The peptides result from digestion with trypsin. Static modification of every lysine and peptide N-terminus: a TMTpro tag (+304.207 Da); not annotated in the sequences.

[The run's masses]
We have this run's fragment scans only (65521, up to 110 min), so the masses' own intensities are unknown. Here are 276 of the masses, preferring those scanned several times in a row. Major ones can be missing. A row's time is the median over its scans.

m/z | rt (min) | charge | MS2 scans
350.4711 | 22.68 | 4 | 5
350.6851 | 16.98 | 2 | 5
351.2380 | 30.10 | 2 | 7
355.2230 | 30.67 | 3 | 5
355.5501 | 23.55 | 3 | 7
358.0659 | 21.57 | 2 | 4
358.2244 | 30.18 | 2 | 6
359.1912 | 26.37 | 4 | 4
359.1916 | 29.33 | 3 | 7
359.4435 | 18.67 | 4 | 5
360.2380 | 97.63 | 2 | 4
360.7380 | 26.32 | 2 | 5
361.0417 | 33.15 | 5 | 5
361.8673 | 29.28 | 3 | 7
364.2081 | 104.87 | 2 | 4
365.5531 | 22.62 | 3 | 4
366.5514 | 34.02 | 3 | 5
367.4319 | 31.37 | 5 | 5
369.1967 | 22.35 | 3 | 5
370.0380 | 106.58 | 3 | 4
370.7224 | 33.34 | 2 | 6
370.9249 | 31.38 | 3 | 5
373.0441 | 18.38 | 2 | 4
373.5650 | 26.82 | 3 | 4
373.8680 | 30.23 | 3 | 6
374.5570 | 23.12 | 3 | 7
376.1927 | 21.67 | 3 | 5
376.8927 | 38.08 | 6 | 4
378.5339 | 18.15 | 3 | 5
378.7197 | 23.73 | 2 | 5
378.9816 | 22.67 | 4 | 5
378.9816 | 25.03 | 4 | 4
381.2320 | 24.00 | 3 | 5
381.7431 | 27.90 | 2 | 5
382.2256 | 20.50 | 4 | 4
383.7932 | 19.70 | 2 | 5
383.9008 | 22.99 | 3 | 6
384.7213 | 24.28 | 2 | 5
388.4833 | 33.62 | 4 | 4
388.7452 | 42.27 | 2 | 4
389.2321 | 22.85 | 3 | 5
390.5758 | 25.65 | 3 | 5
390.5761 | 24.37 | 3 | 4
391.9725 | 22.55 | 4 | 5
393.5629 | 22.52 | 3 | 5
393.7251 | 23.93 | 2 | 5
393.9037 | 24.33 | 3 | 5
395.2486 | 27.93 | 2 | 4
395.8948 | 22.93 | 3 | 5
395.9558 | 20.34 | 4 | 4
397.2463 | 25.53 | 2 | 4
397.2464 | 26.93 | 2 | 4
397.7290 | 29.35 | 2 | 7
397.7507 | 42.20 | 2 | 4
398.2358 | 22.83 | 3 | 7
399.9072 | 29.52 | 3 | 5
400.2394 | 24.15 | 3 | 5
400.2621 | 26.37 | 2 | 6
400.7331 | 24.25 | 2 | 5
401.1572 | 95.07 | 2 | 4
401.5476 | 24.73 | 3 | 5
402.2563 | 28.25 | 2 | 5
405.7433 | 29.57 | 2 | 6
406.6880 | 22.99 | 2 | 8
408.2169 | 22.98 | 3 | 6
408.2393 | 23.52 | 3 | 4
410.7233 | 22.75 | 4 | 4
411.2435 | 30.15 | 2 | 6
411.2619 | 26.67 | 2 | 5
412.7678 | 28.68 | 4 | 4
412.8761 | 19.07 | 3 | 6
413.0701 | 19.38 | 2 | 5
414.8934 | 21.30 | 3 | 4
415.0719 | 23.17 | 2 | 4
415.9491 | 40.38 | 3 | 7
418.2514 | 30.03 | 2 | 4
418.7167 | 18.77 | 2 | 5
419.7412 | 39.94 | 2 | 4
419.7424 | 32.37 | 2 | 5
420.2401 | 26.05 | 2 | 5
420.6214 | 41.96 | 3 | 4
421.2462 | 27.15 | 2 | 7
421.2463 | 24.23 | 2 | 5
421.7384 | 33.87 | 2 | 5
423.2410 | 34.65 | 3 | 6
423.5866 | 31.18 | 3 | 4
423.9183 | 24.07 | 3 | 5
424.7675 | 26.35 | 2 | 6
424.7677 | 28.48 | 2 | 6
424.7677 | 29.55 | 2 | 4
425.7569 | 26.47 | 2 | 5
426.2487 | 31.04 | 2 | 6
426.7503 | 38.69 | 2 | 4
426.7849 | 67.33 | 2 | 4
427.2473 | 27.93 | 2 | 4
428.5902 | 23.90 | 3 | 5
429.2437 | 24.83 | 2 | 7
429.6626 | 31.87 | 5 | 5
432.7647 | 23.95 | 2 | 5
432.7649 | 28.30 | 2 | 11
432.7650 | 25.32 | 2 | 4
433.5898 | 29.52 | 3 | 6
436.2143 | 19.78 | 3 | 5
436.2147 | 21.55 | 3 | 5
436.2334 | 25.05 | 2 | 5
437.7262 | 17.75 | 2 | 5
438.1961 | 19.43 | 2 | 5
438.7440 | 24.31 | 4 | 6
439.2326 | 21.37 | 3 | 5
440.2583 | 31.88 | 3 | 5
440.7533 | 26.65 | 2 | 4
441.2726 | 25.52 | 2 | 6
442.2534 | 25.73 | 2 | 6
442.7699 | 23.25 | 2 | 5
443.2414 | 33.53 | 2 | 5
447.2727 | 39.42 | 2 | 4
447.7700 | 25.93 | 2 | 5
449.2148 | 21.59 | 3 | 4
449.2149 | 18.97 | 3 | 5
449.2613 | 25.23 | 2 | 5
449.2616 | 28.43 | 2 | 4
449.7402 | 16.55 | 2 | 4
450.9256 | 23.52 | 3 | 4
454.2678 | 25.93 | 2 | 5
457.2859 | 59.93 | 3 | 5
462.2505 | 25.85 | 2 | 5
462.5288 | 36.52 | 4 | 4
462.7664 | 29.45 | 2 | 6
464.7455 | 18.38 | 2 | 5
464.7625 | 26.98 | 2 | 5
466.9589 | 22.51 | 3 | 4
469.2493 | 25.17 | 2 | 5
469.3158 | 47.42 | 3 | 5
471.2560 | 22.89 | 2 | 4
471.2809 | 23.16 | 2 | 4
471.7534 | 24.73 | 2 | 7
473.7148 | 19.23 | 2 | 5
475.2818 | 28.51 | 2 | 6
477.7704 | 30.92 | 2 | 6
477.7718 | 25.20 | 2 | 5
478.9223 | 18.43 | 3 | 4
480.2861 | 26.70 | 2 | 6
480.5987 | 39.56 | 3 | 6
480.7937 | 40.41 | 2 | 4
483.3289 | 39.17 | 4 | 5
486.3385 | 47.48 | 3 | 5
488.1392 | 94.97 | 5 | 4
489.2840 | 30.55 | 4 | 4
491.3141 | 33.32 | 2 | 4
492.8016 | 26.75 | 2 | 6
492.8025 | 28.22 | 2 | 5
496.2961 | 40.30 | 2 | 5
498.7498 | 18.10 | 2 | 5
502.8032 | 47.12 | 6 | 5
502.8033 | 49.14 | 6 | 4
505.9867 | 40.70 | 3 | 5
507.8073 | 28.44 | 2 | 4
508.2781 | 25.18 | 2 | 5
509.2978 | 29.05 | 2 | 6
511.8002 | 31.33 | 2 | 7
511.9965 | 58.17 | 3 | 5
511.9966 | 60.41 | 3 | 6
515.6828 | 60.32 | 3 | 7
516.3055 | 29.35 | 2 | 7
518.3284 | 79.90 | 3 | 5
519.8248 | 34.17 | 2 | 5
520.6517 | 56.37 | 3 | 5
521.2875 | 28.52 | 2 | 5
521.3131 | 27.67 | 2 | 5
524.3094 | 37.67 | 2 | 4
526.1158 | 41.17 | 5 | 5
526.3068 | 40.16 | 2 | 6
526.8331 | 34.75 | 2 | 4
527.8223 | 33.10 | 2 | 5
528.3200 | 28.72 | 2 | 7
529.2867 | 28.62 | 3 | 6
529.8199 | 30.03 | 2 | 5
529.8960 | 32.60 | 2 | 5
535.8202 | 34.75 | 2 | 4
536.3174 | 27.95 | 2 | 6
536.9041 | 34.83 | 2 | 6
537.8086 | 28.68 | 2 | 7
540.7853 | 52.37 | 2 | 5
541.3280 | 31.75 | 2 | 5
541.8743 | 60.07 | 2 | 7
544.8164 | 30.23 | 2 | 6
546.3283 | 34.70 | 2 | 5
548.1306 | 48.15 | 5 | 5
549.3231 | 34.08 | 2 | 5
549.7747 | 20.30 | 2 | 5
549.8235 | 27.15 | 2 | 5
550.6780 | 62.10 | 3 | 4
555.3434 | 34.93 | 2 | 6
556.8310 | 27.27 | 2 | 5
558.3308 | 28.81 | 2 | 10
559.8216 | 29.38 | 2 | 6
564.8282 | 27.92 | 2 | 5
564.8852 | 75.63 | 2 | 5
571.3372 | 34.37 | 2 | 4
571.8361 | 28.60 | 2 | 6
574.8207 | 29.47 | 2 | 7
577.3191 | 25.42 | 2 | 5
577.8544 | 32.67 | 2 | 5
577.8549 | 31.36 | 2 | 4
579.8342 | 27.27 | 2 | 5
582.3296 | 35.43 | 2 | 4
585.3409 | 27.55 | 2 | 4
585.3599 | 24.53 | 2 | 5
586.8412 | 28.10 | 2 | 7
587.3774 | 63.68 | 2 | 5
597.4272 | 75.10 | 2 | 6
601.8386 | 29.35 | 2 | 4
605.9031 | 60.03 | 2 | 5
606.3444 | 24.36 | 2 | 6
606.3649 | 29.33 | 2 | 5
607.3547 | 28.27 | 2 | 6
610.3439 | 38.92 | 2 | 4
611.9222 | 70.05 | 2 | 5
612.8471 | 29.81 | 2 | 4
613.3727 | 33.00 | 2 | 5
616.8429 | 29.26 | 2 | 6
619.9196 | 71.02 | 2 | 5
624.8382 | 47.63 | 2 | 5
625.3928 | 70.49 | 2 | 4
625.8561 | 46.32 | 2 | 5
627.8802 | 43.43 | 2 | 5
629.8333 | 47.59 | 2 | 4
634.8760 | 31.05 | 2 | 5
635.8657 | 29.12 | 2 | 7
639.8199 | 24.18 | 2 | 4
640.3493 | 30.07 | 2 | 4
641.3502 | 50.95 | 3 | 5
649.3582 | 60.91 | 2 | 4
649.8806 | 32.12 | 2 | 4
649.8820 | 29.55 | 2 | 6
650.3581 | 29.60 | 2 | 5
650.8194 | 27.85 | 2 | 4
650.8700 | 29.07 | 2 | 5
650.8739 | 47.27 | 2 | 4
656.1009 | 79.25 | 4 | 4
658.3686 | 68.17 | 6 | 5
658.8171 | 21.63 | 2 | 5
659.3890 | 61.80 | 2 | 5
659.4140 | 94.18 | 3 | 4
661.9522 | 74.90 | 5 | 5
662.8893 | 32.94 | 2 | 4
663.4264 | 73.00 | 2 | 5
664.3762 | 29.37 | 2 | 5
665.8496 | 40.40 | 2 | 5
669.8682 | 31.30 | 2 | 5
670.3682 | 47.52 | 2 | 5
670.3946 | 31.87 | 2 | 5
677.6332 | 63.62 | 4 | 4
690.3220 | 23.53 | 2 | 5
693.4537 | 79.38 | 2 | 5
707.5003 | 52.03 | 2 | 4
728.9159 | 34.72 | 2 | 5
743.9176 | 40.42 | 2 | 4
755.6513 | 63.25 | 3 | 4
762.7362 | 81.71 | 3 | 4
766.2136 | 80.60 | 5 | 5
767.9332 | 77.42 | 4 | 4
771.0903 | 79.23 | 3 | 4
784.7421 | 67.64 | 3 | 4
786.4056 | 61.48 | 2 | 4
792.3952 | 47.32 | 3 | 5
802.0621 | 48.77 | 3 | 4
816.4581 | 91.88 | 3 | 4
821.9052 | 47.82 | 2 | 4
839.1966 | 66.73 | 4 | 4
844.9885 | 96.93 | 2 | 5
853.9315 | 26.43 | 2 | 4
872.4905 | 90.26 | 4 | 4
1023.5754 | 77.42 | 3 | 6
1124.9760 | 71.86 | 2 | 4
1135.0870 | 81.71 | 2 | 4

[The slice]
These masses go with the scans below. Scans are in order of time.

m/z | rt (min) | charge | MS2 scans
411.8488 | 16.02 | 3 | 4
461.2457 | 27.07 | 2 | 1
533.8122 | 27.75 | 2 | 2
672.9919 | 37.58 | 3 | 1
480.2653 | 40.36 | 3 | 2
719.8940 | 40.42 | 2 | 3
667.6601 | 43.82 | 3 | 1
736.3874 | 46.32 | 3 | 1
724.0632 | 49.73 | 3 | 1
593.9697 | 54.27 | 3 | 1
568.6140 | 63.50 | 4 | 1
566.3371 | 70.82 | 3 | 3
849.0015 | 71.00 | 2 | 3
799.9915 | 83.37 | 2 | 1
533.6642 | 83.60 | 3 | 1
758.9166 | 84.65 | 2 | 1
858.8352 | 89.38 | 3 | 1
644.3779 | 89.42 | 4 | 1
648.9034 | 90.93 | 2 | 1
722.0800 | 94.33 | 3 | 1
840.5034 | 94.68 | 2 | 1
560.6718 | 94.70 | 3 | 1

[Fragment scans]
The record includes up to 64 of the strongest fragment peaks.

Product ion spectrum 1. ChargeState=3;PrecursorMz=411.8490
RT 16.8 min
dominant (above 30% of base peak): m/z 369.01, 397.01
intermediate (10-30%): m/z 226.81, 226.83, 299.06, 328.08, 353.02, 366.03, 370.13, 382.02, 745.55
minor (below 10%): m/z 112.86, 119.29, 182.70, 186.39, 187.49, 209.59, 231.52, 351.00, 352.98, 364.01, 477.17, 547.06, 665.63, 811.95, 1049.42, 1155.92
Candidate: unassigned

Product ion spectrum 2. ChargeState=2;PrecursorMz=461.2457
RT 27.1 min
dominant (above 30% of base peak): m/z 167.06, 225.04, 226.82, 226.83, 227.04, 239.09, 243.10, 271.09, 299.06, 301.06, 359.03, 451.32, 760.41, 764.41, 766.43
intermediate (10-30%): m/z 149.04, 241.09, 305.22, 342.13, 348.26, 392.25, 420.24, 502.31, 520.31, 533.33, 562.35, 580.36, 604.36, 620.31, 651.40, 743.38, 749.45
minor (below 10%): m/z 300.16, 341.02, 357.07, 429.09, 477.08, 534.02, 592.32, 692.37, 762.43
Candidate: no peptide assigned

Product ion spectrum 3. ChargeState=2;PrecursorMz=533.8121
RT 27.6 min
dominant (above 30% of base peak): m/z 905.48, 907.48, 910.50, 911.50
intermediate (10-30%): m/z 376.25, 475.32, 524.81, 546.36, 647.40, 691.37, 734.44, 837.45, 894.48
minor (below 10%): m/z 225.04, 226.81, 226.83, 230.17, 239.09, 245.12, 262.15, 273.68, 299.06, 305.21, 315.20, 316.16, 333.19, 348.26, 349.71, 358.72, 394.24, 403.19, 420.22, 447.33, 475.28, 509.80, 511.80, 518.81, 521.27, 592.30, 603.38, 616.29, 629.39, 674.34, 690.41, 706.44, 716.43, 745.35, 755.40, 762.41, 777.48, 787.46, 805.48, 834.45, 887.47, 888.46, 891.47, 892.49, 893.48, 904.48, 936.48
Candidate: AVATSASR - 0.99
Fragment assignments:
376.25 → b1+
475.32 → b2+
524.81 → precursor-H2O++
546.36 → b3+
691.37 → y7+
647.40 → b4+
734.44 → b5+
592.30 → y6+
245.12 → y2-NH3+
805.48 → b6+
716.43 → b5-H2O+
787.46 → b6-H2O+
316.16 → y3-NH3+
521.27 → y5+
305.21 → intact tag
629.39 → b4-H2O+
420.22 → y4+
348.26 → a1+
333.19 → y3+
403.19 → y4-NH3+
262.15 → y2+
706.44 → a5+
447.33 → a2+
674.34 → y7-NH3+
777.48 → a6+

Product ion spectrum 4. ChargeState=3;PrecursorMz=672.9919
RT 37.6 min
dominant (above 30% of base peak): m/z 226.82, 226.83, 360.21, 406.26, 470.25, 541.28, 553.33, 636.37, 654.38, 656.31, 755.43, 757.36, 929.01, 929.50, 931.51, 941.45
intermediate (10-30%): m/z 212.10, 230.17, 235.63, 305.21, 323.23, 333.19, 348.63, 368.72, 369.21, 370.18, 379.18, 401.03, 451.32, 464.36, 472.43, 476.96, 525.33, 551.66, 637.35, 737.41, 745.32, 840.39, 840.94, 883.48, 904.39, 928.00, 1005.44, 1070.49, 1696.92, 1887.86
Candidate: TFTTQETM[Oxidation]TN[Deamidated]AHSAR - 0.99
Fragment assignments:
541.28 → y5+
654.38 → b3+
553.33 → b2+
656.31 → y6+
757.36 → y7+
406.26 → b1+
941.45 → y9-CH4SO+
636.37 → b3-H2O+
470.25 → y4+
755.43 → b4+
305.21 → intact tag
370.18 → y7-H2O++
737.41 → b4-H2O+
840.39 → y8-CH4SO+
333.19 → y3+
235.63 → y4++
525.33 → a2+
904.39 → y8+
883.48 → b5+
1005.44 → y9+
379.18 → y7++

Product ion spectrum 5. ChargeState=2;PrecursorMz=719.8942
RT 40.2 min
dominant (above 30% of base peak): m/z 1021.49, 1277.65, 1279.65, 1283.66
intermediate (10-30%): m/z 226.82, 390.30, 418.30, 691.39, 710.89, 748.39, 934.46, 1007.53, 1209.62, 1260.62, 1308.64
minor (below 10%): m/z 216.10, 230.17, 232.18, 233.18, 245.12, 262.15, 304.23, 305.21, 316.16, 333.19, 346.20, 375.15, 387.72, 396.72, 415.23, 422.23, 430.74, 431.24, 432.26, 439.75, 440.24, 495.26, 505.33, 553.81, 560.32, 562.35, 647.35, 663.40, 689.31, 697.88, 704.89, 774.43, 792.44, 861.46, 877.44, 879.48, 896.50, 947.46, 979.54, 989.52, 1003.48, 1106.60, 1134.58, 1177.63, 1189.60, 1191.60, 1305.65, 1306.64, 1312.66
Candidate: LSGETSQVASR - 0.99
Fragment assignments:
1021.49 → y10+
418.30 → b1+
710.89 → precursor-H2O++
748.39 → y7+
691.39 → b4+
1007.53 → b7+
934.46 → y9+
390.30 → a1+
792.44 → b5+
879.48 → b6+
305.21 → intact tag
1106.60 → b8+
505.33 → b2+
245.12 → y2-NH3+
333.19 → y3+
316.16 → y3-NH3+
1177.63 → b9+
647.35 → y6+
432.26 → y4+
861.46 → b6-H2O+
560.32 → y5+
989.52 → b7-H2O+
562.35 → b3+
877.44 → y8+
663.40 → a4+
979.54 → a7+
262.15 → y2+
1003.48 → y10-H2O+
415.23 → y4-NH3+
774.43 → b5-H2O+
375.15 → internal SGET

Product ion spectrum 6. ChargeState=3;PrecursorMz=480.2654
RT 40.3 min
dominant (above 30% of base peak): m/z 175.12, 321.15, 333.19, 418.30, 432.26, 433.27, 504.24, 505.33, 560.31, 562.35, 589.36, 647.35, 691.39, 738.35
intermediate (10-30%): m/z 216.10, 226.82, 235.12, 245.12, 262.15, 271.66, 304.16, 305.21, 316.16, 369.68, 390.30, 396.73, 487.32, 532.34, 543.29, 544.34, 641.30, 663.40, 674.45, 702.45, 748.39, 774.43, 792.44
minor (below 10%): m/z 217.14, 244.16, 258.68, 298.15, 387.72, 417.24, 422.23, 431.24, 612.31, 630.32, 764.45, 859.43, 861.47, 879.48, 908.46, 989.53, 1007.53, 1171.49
Same neutral mass as scan 5, in a different charge state and at about the same time. Recurring here: that scan's b6+, b7+, y2+, y3+, y4+, y5+, y6+ and y7+.
Candidate: LSGETSQVASR - 0.99
Fragment assignments:
432.26 → y4+
691.39 → b4+
333.19 → y3+
562.35 → b3+
418.30 → b1+
647.35 → y6+
560.31 → y5+
505.33 → b2+
175.12 → y1+
663.40 → a4+
543.29 → y5-NH3+
748.39 → y7+
305.21 → intact tag
262.15 → y2+
390.30 → a1+
487.32 → b2-H2O+
216.10 → internal SQ
245.12 → y2-NH3+
774.43 → b5-H2O+
792.44 → b5+
544.34 → b3-H2O+
316.16 → y3-NH3+
271.66 → y5-H2O++
630.32 → y6-NH3+
861.47 → b6-H2O+
764.45 → a5+
879.48 → b6+
1007.53 → b7+
859.43 → y8-H2O+
989.53 → b7-H2O+
Apparently also in the isolation window: QVGIPHAEER/3 at m/z 480.60, with y2+ 304.16, y4+ 504.24, b2+ 532.34, b3+ 589.36, y5+ 641.30, b4+ 702.45, y6+ 738.35, y8+ 908.46

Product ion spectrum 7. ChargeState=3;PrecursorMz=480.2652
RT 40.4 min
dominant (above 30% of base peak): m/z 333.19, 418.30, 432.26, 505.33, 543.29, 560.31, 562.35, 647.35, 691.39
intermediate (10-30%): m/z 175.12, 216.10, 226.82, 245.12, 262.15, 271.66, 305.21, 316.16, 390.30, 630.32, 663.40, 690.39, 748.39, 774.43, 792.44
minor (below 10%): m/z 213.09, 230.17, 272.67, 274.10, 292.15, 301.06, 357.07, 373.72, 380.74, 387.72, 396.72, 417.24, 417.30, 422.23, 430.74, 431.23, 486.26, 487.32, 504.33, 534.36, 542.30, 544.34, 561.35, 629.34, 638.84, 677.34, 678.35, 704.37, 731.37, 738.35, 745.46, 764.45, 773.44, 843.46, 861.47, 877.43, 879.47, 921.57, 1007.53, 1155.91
The same neutral mass as scan 5, at another charge and at about the same time. Recurring here: scan 5's b6+, b7+, y2+, y3+, y4+, y5+, y6+ and y7+.
Candidate: LSGETSQVASR - 0.99
Fragment assignments:
432.26 → y4+
691.39 → b4+
333.19 → y3+
562.35 → b3+
647.35 → y6+
560.31 → y5+
418.30 → b1+
505.33 → b2+
543.29 → y5-NH3+
748.39 → y7+
663.40 → a4+
175.12 → y1+
792.44 → b5+
390.30 → a1+
774.43 → b5-H2O+
216.10 → internal SQ
305.21 → intact tag
262.15 → y2+
245.12 → y2-NH3+
271.66 → y5-H2O++
630.32 → y6-NH3+
316.16 → y3-NH3+
487.32 → b2-H2O+
542.30 → y5-H2O+
544.34 → b3-H2O+
861.47 → b6-H2O+
534.36 → a3+
764.45 → a5+
629.34 → y6-H2O+
879.47 → b6+
274.10 → internal SGE
1007.53 → b7+
731.37 → y7-NH3+

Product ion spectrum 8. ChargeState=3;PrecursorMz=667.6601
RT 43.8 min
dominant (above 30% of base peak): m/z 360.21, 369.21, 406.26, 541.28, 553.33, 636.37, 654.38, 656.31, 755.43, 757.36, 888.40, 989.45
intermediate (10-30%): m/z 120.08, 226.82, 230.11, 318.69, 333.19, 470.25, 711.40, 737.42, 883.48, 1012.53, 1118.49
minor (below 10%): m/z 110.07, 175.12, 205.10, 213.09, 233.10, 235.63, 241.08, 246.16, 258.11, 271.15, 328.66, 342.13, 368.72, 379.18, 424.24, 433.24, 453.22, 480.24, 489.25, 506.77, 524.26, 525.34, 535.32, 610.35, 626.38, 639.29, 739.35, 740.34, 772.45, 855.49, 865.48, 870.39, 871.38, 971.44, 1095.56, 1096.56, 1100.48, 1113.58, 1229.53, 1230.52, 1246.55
Compared with scan 4, the neutral mass is about 16.00 Da lighter. Recurring here: scan 4's b5+, y3+, y4+, y4++, y5+, y6+, y7+ and y7++. Moved by the same mass: scan 4's y8+ to 888.40, y9+ to 989.45.
Candidate: TFTTQETMTN[Deamidated]AHSAR - 0.99
Fragment assignments:
541.28 → y5+
654.38 → b3+
757.36 → y7+
553.33 → b2+
656.31 → y6+
406.26 → b1+
755.43 → b4+
989.45 → y9+
888.40 → y8+
636.37 → b3-H2O+
737.42 → b4-H2O+
470.25 → y4+
883.48 → b5+
333.19 → y3+
1118.49 → y10+
230.11 → internal TQ
1012.53 → b6+
120.08 → imm F
175.12 → y1+
535.32 → b2-H2O+
379.18 → y7++
1100.48 → y10-H2O+
235.63 → y4++
110.07 → imm H
328.66 → y6++
271.15 → y5++
525.34 → a2+
205.10 → internal TM-CO
258.11 → internal QE
639.29 → y6-NH3+
1113.58 → b7+
740.34 → y7-NH3+
626.38 → a3+
739.35 → y7-H2O+
1096.56 → b7-NH3+
1095.56 → b7-H2O+
246.16 → y2+
233.10 → internal TM
453.22 → y4-NH3+
865.48 → b5-H2O+
1229.53 → y11-NH3+
971.44 → y9-H2O+
524.26 → y5-NH3+
855.49 → a5+
1246.55 → y11+
870.39 → y8-H2O+

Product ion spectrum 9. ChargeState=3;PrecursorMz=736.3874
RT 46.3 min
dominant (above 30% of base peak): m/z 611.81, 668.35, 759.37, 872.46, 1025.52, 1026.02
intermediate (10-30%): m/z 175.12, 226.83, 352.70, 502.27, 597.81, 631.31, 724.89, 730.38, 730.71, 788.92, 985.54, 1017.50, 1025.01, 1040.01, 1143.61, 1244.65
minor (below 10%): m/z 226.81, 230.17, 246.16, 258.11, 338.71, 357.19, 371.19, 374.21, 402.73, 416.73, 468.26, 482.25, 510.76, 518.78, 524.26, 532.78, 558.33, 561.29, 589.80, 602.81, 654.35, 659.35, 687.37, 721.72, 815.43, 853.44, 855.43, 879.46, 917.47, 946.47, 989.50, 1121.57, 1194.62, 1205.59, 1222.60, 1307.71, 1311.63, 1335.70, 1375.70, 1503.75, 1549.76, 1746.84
Candidate: RNEQMTGTILQEQQAR - 0.99
Fragment assignments:
611.81 → b8++
872.46 → y7+
759.37 → y6+
668.35 → b9++
730.71 → precursor-NH3+++
724.89 → b10++
1143.61 → y10+
502.27 → y4+
631.31 → y5+
730.38 → precursor-H2O+++
352.70 → b3++
1244.65 → y11+
985.54 → y8+
788.92 → b11++
175.12 → y1+
853.44 → b12++
602.81 → b8-H2O++
416.73 → b4++
815.43 → b4-NH3+
561.29 → b7++
482.25 → b5++
659.35 → b9-H2O++
532.78 → b6++
1375.70 → y12+
1503.75 → y13+
1222.60 → b8+
374.21 → y3+
1746.84 → y15+
1307.71 → a9+
917.47 → b13++
1335.70 → b9+
246.16 → y2+
1194.62 → a8+
687.37 → b3-NH3+
371.19 → y6-H2O++
1205.59 → b8-NH3+
855.43 → y7-NH3+
357.19 → y3-NH3+
946.47 → b5-NH3+
258.11 → internal EQ
1121.57 → b7+
558.33 → b2-NH3+
524.26 → b6-NH3++

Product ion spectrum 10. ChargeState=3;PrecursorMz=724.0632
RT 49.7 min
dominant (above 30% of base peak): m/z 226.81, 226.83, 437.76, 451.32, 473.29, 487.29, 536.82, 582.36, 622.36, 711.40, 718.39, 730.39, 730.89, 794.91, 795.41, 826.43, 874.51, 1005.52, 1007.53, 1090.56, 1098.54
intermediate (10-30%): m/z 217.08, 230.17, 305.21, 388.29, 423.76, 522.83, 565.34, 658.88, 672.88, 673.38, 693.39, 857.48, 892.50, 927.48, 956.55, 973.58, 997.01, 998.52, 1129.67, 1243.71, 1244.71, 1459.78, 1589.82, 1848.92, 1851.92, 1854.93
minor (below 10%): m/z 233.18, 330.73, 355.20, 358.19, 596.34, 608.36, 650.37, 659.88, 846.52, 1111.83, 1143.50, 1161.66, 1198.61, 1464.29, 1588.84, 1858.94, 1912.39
Candidate: RQVGEVVGNTDEMK - 0.99
Fragment assignments:
451.32 → y1+
437.76 → b5++
536.82 → b7++
582.36 → y2+
730.89 → b11++ iso1
622.36 → b9++
711.40 → y3+
730.39 → b11++
826.43 → y4+
487.29 → b6++
718.39 → precursor-NH3+++
874.51 → b5+
795.41 → b12++ iso1
1098.54 → y7+
794.91 → b12++
973.58 → b6+
857.48 → b5-NH3+
1459.78 → b11+
565.34 → b8++
305.21 → intact tag
956.55 → b6-NH3+
927.48 → y5+
673.38 → b10++ iso1
693.39 → y3-H2O+
672.88 → b10++
1244.71 → b9+ iso1
217.08 → internal TD
1129.67 → b8+
1243.71 → b9+
846.52 → a5+
1588.84 → b12+

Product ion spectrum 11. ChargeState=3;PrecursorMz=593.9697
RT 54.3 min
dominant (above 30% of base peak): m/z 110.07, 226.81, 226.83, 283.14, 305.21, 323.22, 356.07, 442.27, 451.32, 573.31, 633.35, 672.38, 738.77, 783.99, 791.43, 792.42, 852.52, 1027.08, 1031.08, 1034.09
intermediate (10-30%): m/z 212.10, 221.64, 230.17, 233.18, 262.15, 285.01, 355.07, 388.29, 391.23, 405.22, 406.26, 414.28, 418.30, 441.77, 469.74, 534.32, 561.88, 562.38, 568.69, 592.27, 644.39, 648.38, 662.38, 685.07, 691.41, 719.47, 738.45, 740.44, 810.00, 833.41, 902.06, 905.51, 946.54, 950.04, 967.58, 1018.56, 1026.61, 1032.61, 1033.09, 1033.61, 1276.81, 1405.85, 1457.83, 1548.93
Candidate: AEAGWQQLQSDSR - 0.90
Fragment assignments:
633.35 → b4+
305.21 → intact tag
262.15 → y2+
592.27 → y5+
833.41 → y7+

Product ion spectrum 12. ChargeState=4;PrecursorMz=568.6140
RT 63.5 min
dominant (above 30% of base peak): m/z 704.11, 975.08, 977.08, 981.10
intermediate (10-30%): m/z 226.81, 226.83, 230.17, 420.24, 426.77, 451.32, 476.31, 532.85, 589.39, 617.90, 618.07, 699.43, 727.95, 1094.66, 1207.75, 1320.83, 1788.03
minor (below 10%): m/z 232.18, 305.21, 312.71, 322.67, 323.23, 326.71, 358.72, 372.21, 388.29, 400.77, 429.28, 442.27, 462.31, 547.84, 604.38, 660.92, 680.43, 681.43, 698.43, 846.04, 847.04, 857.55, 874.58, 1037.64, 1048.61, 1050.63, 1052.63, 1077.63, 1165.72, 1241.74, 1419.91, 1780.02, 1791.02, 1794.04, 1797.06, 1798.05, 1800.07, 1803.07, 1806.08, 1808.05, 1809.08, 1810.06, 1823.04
Candidate: DKVILGYGPIKR - 0.99
Fragment assignments:
532.85 → b4++
476.31 → b3++
1094.66 → y7+
617.90 → b6++
589.39 → b5++
420.24 → b1+
1207.75 → y8+
727.95 → b8++
618.07 → y11+++
699.43 → b7++
426.77 → b2++
1320.83 → y9+
305.21 → intact tag
874.58 → y5+
660.92 → y9++
604.38 → y8++
429.28 → y5-NH3++
857.55 → y5-NH3+
547.84 → y7++
1077.63 → y7-NH3+
1037.64 → y6+
1419.91 → y10+
400.77 → y4-NH3++

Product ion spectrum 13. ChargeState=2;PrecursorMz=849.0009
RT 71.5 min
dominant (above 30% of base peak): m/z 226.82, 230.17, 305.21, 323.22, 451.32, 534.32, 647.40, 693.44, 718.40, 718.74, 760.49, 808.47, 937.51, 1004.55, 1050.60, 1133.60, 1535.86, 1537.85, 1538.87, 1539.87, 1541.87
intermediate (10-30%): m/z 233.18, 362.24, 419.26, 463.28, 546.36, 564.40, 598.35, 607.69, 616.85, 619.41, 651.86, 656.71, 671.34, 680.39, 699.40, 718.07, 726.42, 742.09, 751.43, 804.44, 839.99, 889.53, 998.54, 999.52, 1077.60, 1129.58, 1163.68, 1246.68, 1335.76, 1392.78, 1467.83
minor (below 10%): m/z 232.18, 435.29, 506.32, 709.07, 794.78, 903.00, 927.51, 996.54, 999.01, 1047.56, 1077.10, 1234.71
Candidate: GTAILEDELK - 0.99
Fragment assignments:
451.32 → y1+
647.40 → b4+
534.32 → b3+
1004.55 → b7+
1133.60 → b8+
693.44 → y3+
808.47 → y4+
760.49 → b5+
1050.60 → y6+
937.51 → y5+
305.21 → intact tag
564.40 → y2+
889.53 → b6+
1246.68 → b9+
463.28 → b2+
839.99 → precursor-H2O++
362.24 → b1+
619.41 → a4+
1163.68 → y7+
1335.76 → y9+
1234.71 → y8+
506.32 → a3+
435.29 → a2+

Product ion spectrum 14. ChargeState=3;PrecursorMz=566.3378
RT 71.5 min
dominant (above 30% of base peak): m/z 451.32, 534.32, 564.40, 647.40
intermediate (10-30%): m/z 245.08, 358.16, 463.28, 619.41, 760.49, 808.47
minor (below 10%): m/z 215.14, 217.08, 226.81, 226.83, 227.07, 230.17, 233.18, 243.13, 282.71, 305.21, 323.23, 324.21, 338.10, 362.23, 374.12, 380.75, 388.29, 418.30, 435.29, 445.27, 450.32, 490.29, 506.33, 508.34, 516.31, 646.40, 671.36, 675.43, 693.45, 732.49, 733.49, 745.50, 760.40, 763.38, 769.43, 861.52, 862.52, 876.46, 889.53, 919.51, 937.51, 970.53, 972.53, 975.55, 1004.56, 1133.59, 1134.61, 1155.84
Same neutral mass as scan 13, at another charge and at about the same time. Recurring here: scan 13's b6+, b7+, b8+, y1+, y2+, y3+, y4+ and y5+.
Candidate: GTAILEDELK - 0.99
Fragment assignments:
647.40 → b4+
451.32 → y1+
534.32 → b3+
564.40 → y2+
760.49 → b5+
245.08 → internal ED
358.16 → internal LED
463.28 → b2+
808.47 → y4+
619.41 → a4+
693.45 → y3+
506.33 → a3+
243.13 → internal LE
305.21 → intact tag
227.07 → internal ED-H2O
1004.56 → b7+
215.14 → internal LE-CO
937.51 → y5+
675.43 → y3-H2O+
889.53 → b6+
516.31 → b3-H2O+
217.08 → internal ED-CO
445.27 → b2-H2O+
362.23 → b1+
1133.59 → b8+
374.12 → internal EDE
282.71 → y2++
919.51 → y5-H2O+
435.29 → a2+
732.49 → a5+

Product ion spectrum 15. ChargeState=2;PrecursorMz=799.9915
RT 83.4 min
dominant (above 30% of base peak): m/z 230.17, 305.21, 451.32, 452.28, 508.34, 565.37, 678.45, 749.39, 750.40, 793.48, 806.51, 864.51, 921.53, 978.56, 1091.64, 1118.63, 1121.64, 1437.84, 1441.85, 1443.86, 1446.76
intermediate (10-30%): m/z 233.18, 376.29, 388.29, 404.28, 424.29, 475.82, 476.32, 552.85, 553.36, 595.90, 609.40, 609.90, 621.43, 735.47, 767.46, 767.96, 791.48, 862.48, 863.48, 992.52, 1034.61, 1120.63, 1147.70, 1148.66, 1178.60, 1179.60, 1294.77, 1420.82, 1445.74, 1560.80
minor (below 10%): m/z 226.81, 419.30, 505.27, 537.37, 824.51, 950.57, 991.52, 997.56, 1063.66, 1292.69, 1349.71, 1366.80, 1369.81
Candidate: FLLDANLGK - 0.99
Fragment assignments:
793.48 → b4+
452.28 → b1+
806.51 → y5+
508.34 → y2+
565.37 → b2+
978.56 → b6+
305.21 → intact tag
678.45 → b3+
921.53 → y6+
1091.64 → b7+
451.32 → y1+
1034.61 → y7+
621.43 → y3+
735.47 → y4+
1147.70 → y8+
424.29 → a1+
791.48 → precursor-NH3++
1148.66 → b8+
537.37 → a2+
950.57 → a6+
Apparently also in the isolation window: VKNPGLWELPFGTTAR/3 at m/z 798.80, with y5+ 505.27, y7+ 749.39, y8+ 862.48, y9+ 991.52

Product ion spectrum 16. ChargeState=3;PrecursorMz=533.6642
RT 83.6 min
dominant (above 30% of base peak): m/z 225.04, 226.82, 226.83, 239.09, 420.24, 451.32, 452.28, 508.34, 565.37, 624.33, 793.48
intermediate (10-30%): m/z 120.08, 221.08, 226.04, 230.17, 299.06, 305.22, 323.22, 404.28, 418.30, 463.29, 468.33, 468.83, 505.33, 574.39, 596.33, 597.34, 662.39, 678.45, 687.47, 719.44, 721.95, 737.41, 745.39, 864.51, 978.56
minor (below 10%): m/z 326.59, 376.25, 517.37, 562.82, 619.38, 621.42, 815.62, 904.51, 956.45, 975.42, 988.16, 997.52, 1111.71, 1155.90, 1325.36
The same neutral mass as scan 15, in a different charge state and at about the same time. Recurring here: that scan's b1+, b2+, b3+, b4+, b6+, y1+, y2+ and y3+.
Candidate: FLLDANLGK - 0.99
Fragment assignments:
508.34 → y2+
565.37 → b2+
451.32 → y1+
793.48 → b4+
452.28 → b1+
678.45 → b3+
305.22 → intact tag
120.08 → imm F
978.56 → b6+
864.51 → b5+
621.42 → y3+
904.51 → y6-NH3+

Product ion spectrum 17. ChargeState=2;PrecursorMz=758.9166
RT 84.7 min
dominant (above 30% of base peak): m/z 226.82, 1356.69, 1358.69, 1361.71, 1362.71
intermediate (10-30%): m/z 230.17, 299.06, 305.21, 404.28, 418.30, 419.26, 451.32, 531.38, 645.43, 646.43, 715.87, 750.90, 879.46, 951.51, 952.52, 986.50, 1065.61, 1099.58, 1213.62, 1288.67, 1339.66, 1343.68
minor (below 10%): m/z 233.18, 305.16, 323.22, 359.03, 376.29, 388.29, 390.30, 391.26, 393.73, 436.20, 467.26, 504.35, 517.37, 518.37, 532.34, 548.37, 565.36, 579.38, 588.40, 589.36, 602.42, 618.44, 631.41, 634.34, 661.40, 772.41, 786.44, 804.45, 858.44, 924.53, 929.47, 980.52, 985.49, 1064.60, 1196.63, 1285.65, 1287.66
Candidate: NLGAGSFLMFR - 0.90
Fragment assignments:
419.26 → b1+
305.21 → intact tag
951.51 → b7+
1065.61 → b8+ iso1
804.45 → b6+
985.49 → y9+
1064.60 → b8+
305.16 → y2-NH3+
504.35 → a2+
786.44 → b6-H2O+
532.34 → b2+
436.20 → y3-NH3+
589.36 → b3+
391.26 → a1+

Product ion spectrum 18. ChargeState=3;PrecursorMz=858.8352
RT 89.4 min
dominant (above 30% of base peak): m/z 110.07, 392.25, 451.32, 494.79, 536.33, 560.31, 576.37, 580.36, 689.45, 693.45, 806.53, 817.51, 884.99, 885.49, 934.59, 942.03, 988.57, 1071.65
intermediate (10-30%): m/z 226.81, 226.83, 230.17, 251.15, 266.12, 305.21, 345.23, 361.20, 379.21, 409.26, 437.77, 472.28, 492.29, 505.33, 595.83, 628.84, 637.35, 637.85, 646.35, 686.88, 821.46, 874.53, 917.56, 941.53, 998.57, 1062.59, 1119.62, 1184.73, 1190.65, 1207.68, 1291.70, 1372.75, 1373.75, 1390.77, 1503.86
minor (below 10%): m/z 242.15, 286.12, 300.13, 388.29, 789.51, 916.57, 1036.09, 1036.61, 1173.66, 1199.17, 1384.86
Candidate: SIALQGNMATVIHQLIEK - 0.99
Fragment assignments:
806.53 → y4+
693.45 → y3+
580.36 → y2+
689.45 → b4+
576.37 → b3+
1071.65 → y6+
451.32 → y1+
817.51 → b5+
934.59 → y5+
988.57 → b7+
885.49 → b14++ iso1
536.33 → y6++
392.25 → b1+
884.99 → b14++
942.03 → b15++ iso1
110.07 → imm H
505.33 → b2+
917.56 → y5-NH3+
1503.86 → b12+
1184.73 → y7+
266.12 → internal HQ
379.21 → internal IHQ
874.53 → b6+
1291.70 → b10+
1390.77 → b11+
1119.62 → b8+
1190.65 → b9+
941.53 → b15++
1373.75 → b11-H2O+ iso1
1372.75 → b11-H2O+
492.29 → internal IHQL
251.15 → internal IH
305.21 → intact tag
1062.59 → b17++
1384.86 → y9+
242.15 → internal LQ
300.13 → internal QGN
789.51 → a5+

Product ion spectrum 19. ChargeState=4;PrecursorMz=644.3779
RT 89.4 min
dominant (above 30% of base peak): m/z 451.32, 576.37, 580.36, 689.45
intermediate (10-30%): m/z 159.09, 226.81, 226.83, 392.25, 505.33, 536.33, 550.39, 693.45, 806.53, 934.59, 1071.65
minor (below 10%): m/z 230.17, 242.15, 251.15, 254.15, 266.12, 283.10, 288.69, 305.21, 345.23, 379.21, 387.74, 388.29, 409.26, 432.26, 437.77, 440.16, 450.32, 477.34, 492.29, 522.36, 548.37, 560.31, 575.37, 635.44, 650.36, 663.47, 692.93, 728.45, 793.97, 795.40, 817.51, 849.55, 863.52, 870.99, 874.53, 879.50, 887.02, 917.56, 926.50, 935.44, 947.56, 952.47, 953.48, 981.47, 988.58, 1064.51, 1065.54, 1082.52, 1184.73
The same neutral mass as scan 18, in a different charge state and at about the same time. Shared peaks include scan 18's y1+, y2+, y3+, y4+, y5+, y6+, y6++ and y7+.
Candidate: SIALQGNMATVIHQLIEK - 0.99
Fragment assignments:
576.37 → b3+
689.45 → b4+
451.32 → y1+
580.36 → y2+
505.33 → b2+
693.45 → y3+
806.53 → y4+
934.59 → y5+
1071.65 → y6+
536.33 → y6++
392.25 → b1+
728.45 → y10++
692.93 → y9++
879.50 → y13++
379.21 → internal IHQ
917.56 → y5-NH3+
548.37 → a3+
817.51 → b5+
266.12 → internal HQ
242.15 → internal LQ
874.53 → b6+
1184.73 → y7+
793.97 → y11++
870.99 → y13-NH3++
492.29 → internal IHQL
251.15 → internal IH
988.58 → b7+
477.34 → a2+
305.21 → intact tag

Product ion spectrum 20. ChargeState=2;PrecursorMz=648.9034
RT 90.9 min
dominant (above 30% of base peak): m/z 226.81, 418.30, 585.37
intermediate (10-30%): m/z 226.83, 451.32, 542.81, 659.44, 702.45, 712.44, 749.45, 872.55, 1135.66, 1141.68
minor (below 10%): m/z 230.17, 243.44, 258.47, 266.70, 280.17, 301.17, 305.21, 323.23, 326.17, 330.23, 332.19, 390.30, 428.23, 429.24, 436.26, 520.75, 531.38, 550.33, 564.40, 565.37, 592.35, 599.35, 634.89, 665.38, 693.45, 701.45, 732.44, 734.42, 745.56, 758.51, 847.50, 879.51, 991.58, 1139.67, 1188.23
Candidate: none found

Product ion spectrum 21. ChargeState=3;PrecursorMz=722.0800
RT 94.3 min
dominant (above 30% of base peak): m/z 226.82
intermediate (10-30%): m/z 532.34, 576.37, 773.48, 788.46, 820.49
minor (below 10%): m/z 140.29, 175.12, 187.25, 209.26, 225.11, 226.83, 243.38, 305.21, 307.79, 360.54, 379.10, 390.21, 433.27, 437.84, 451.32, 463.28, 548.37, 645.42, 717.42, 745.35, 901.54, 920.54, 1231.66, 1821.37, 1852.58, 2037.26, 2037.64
Candidate: ASLPFISNELATLISQR - 0.99
Fragment assignments:
820.49 → b5+
576.37 → b3+
788.46 → y7+
901.54 → y8+
717.42 → y6+
305.21 → intact tag
1231.66 → y11+
390.21 → y3+
463.28 → b2+
175.12 → y1+
548.37 → a3+

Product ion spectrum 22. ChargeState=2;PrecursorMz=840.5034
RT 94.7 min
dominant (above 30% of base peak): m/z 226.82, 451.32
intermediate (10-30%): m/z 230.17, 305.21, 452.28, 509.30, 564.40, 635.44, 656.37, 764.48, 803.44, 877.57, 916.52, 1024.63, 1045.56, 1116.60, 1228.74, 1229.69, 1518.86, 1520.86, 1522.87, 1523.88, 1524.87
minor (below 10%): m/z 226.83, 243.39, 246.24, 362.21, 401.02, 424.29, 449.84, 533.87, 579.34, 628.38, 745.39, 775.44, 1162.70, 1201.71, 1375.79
Candidate: FGFFLEALK - 0.99
Fragment assignments:
451.32 → y1+
803.44 → b4+
1045.56 → b6+
1116.60 → b7+
656.37 → b3+
916.52 → b5+
452.28 → b1+
635.44 → y3+
764.48 → y4+
1229.69 → b8+
564.40 → y2+
509.30 → b2+
1228.74 → y8+
305.21 → intact tag
1024.63 → y6+
877.57 → y5+
424.29 → a1+
628.38 → a3+
775.44 → a4+

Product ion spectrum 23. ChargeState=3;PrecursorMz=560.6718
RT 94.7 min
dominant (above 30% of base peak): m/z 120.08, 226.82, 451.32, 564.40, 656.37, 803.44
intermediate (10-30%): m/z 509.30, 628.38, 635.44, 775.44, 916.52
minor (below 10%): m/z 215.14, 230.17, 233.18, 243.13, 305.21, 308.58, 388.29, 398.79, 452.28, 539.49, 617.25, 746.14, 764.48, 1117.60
Same neutral mass as scan 22, in a different charge state and at about the same time. Shared peaks include scan 22's b2+, b3+, b4+, b5+, y1+, y2+, y3+ and y4+.
Candidate: FGFFLEALK - 0.99
Fragment assignments:
451.32 → y1+
803.44 → b4+
656.37 → b3+
564.40 → y2+
120.08 → imm F
635.44 → y3+
916.52 → b5+
509.30 → b2+
775.44 → a4+
628.38 → a3+
305.21 → intact tag
764.48 → y4+
243.13 → internal LE
452.28 → b1+
215.14 → internal LE-CO

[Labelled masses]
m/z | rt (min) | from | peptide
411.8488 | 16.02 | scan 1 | not assigned
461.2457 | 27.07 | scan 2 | not assigned
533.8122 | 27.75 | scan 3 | AVATSASR
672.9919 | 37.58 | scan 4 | TFTTQETM[Oxidation]TN[Deamidated]AHSAR
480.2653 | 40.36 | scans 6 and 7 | LSGETSQVASR
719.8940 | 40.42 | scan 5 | LSGETSQVASR
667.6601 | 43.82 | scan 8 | TFTTQETMTN[Deamidated]AHSAR
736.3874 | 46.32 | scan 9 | RNEQMTGTILQEQQAR
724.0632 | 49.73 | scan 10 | RQVGEVVGNTDEMK
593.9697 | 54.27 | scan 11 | AEAGWQQLQSDSR
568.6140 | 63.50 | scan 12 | DKVILGYGPIKR
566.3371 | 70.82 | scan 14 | GTAILEDELK
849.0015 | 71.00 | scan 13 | GTAILEDELK
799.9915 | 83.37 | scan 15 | FLLDANLGK
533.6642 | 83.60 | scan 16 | FLLDANLGK
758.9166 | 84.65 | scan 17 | NLGAGSFLMFR
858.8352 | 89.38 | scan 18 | SIALQGNMATVIHQLIEK
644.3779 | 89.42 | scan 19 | SIALQGNMATVIHQLIEK
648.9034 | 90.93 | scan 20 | not assigned
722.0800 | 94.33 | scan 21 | ASLPFISNELATLISQR
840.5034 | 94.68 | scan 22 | FGFFLEALK
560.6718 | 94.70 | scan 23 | FGFFLEALK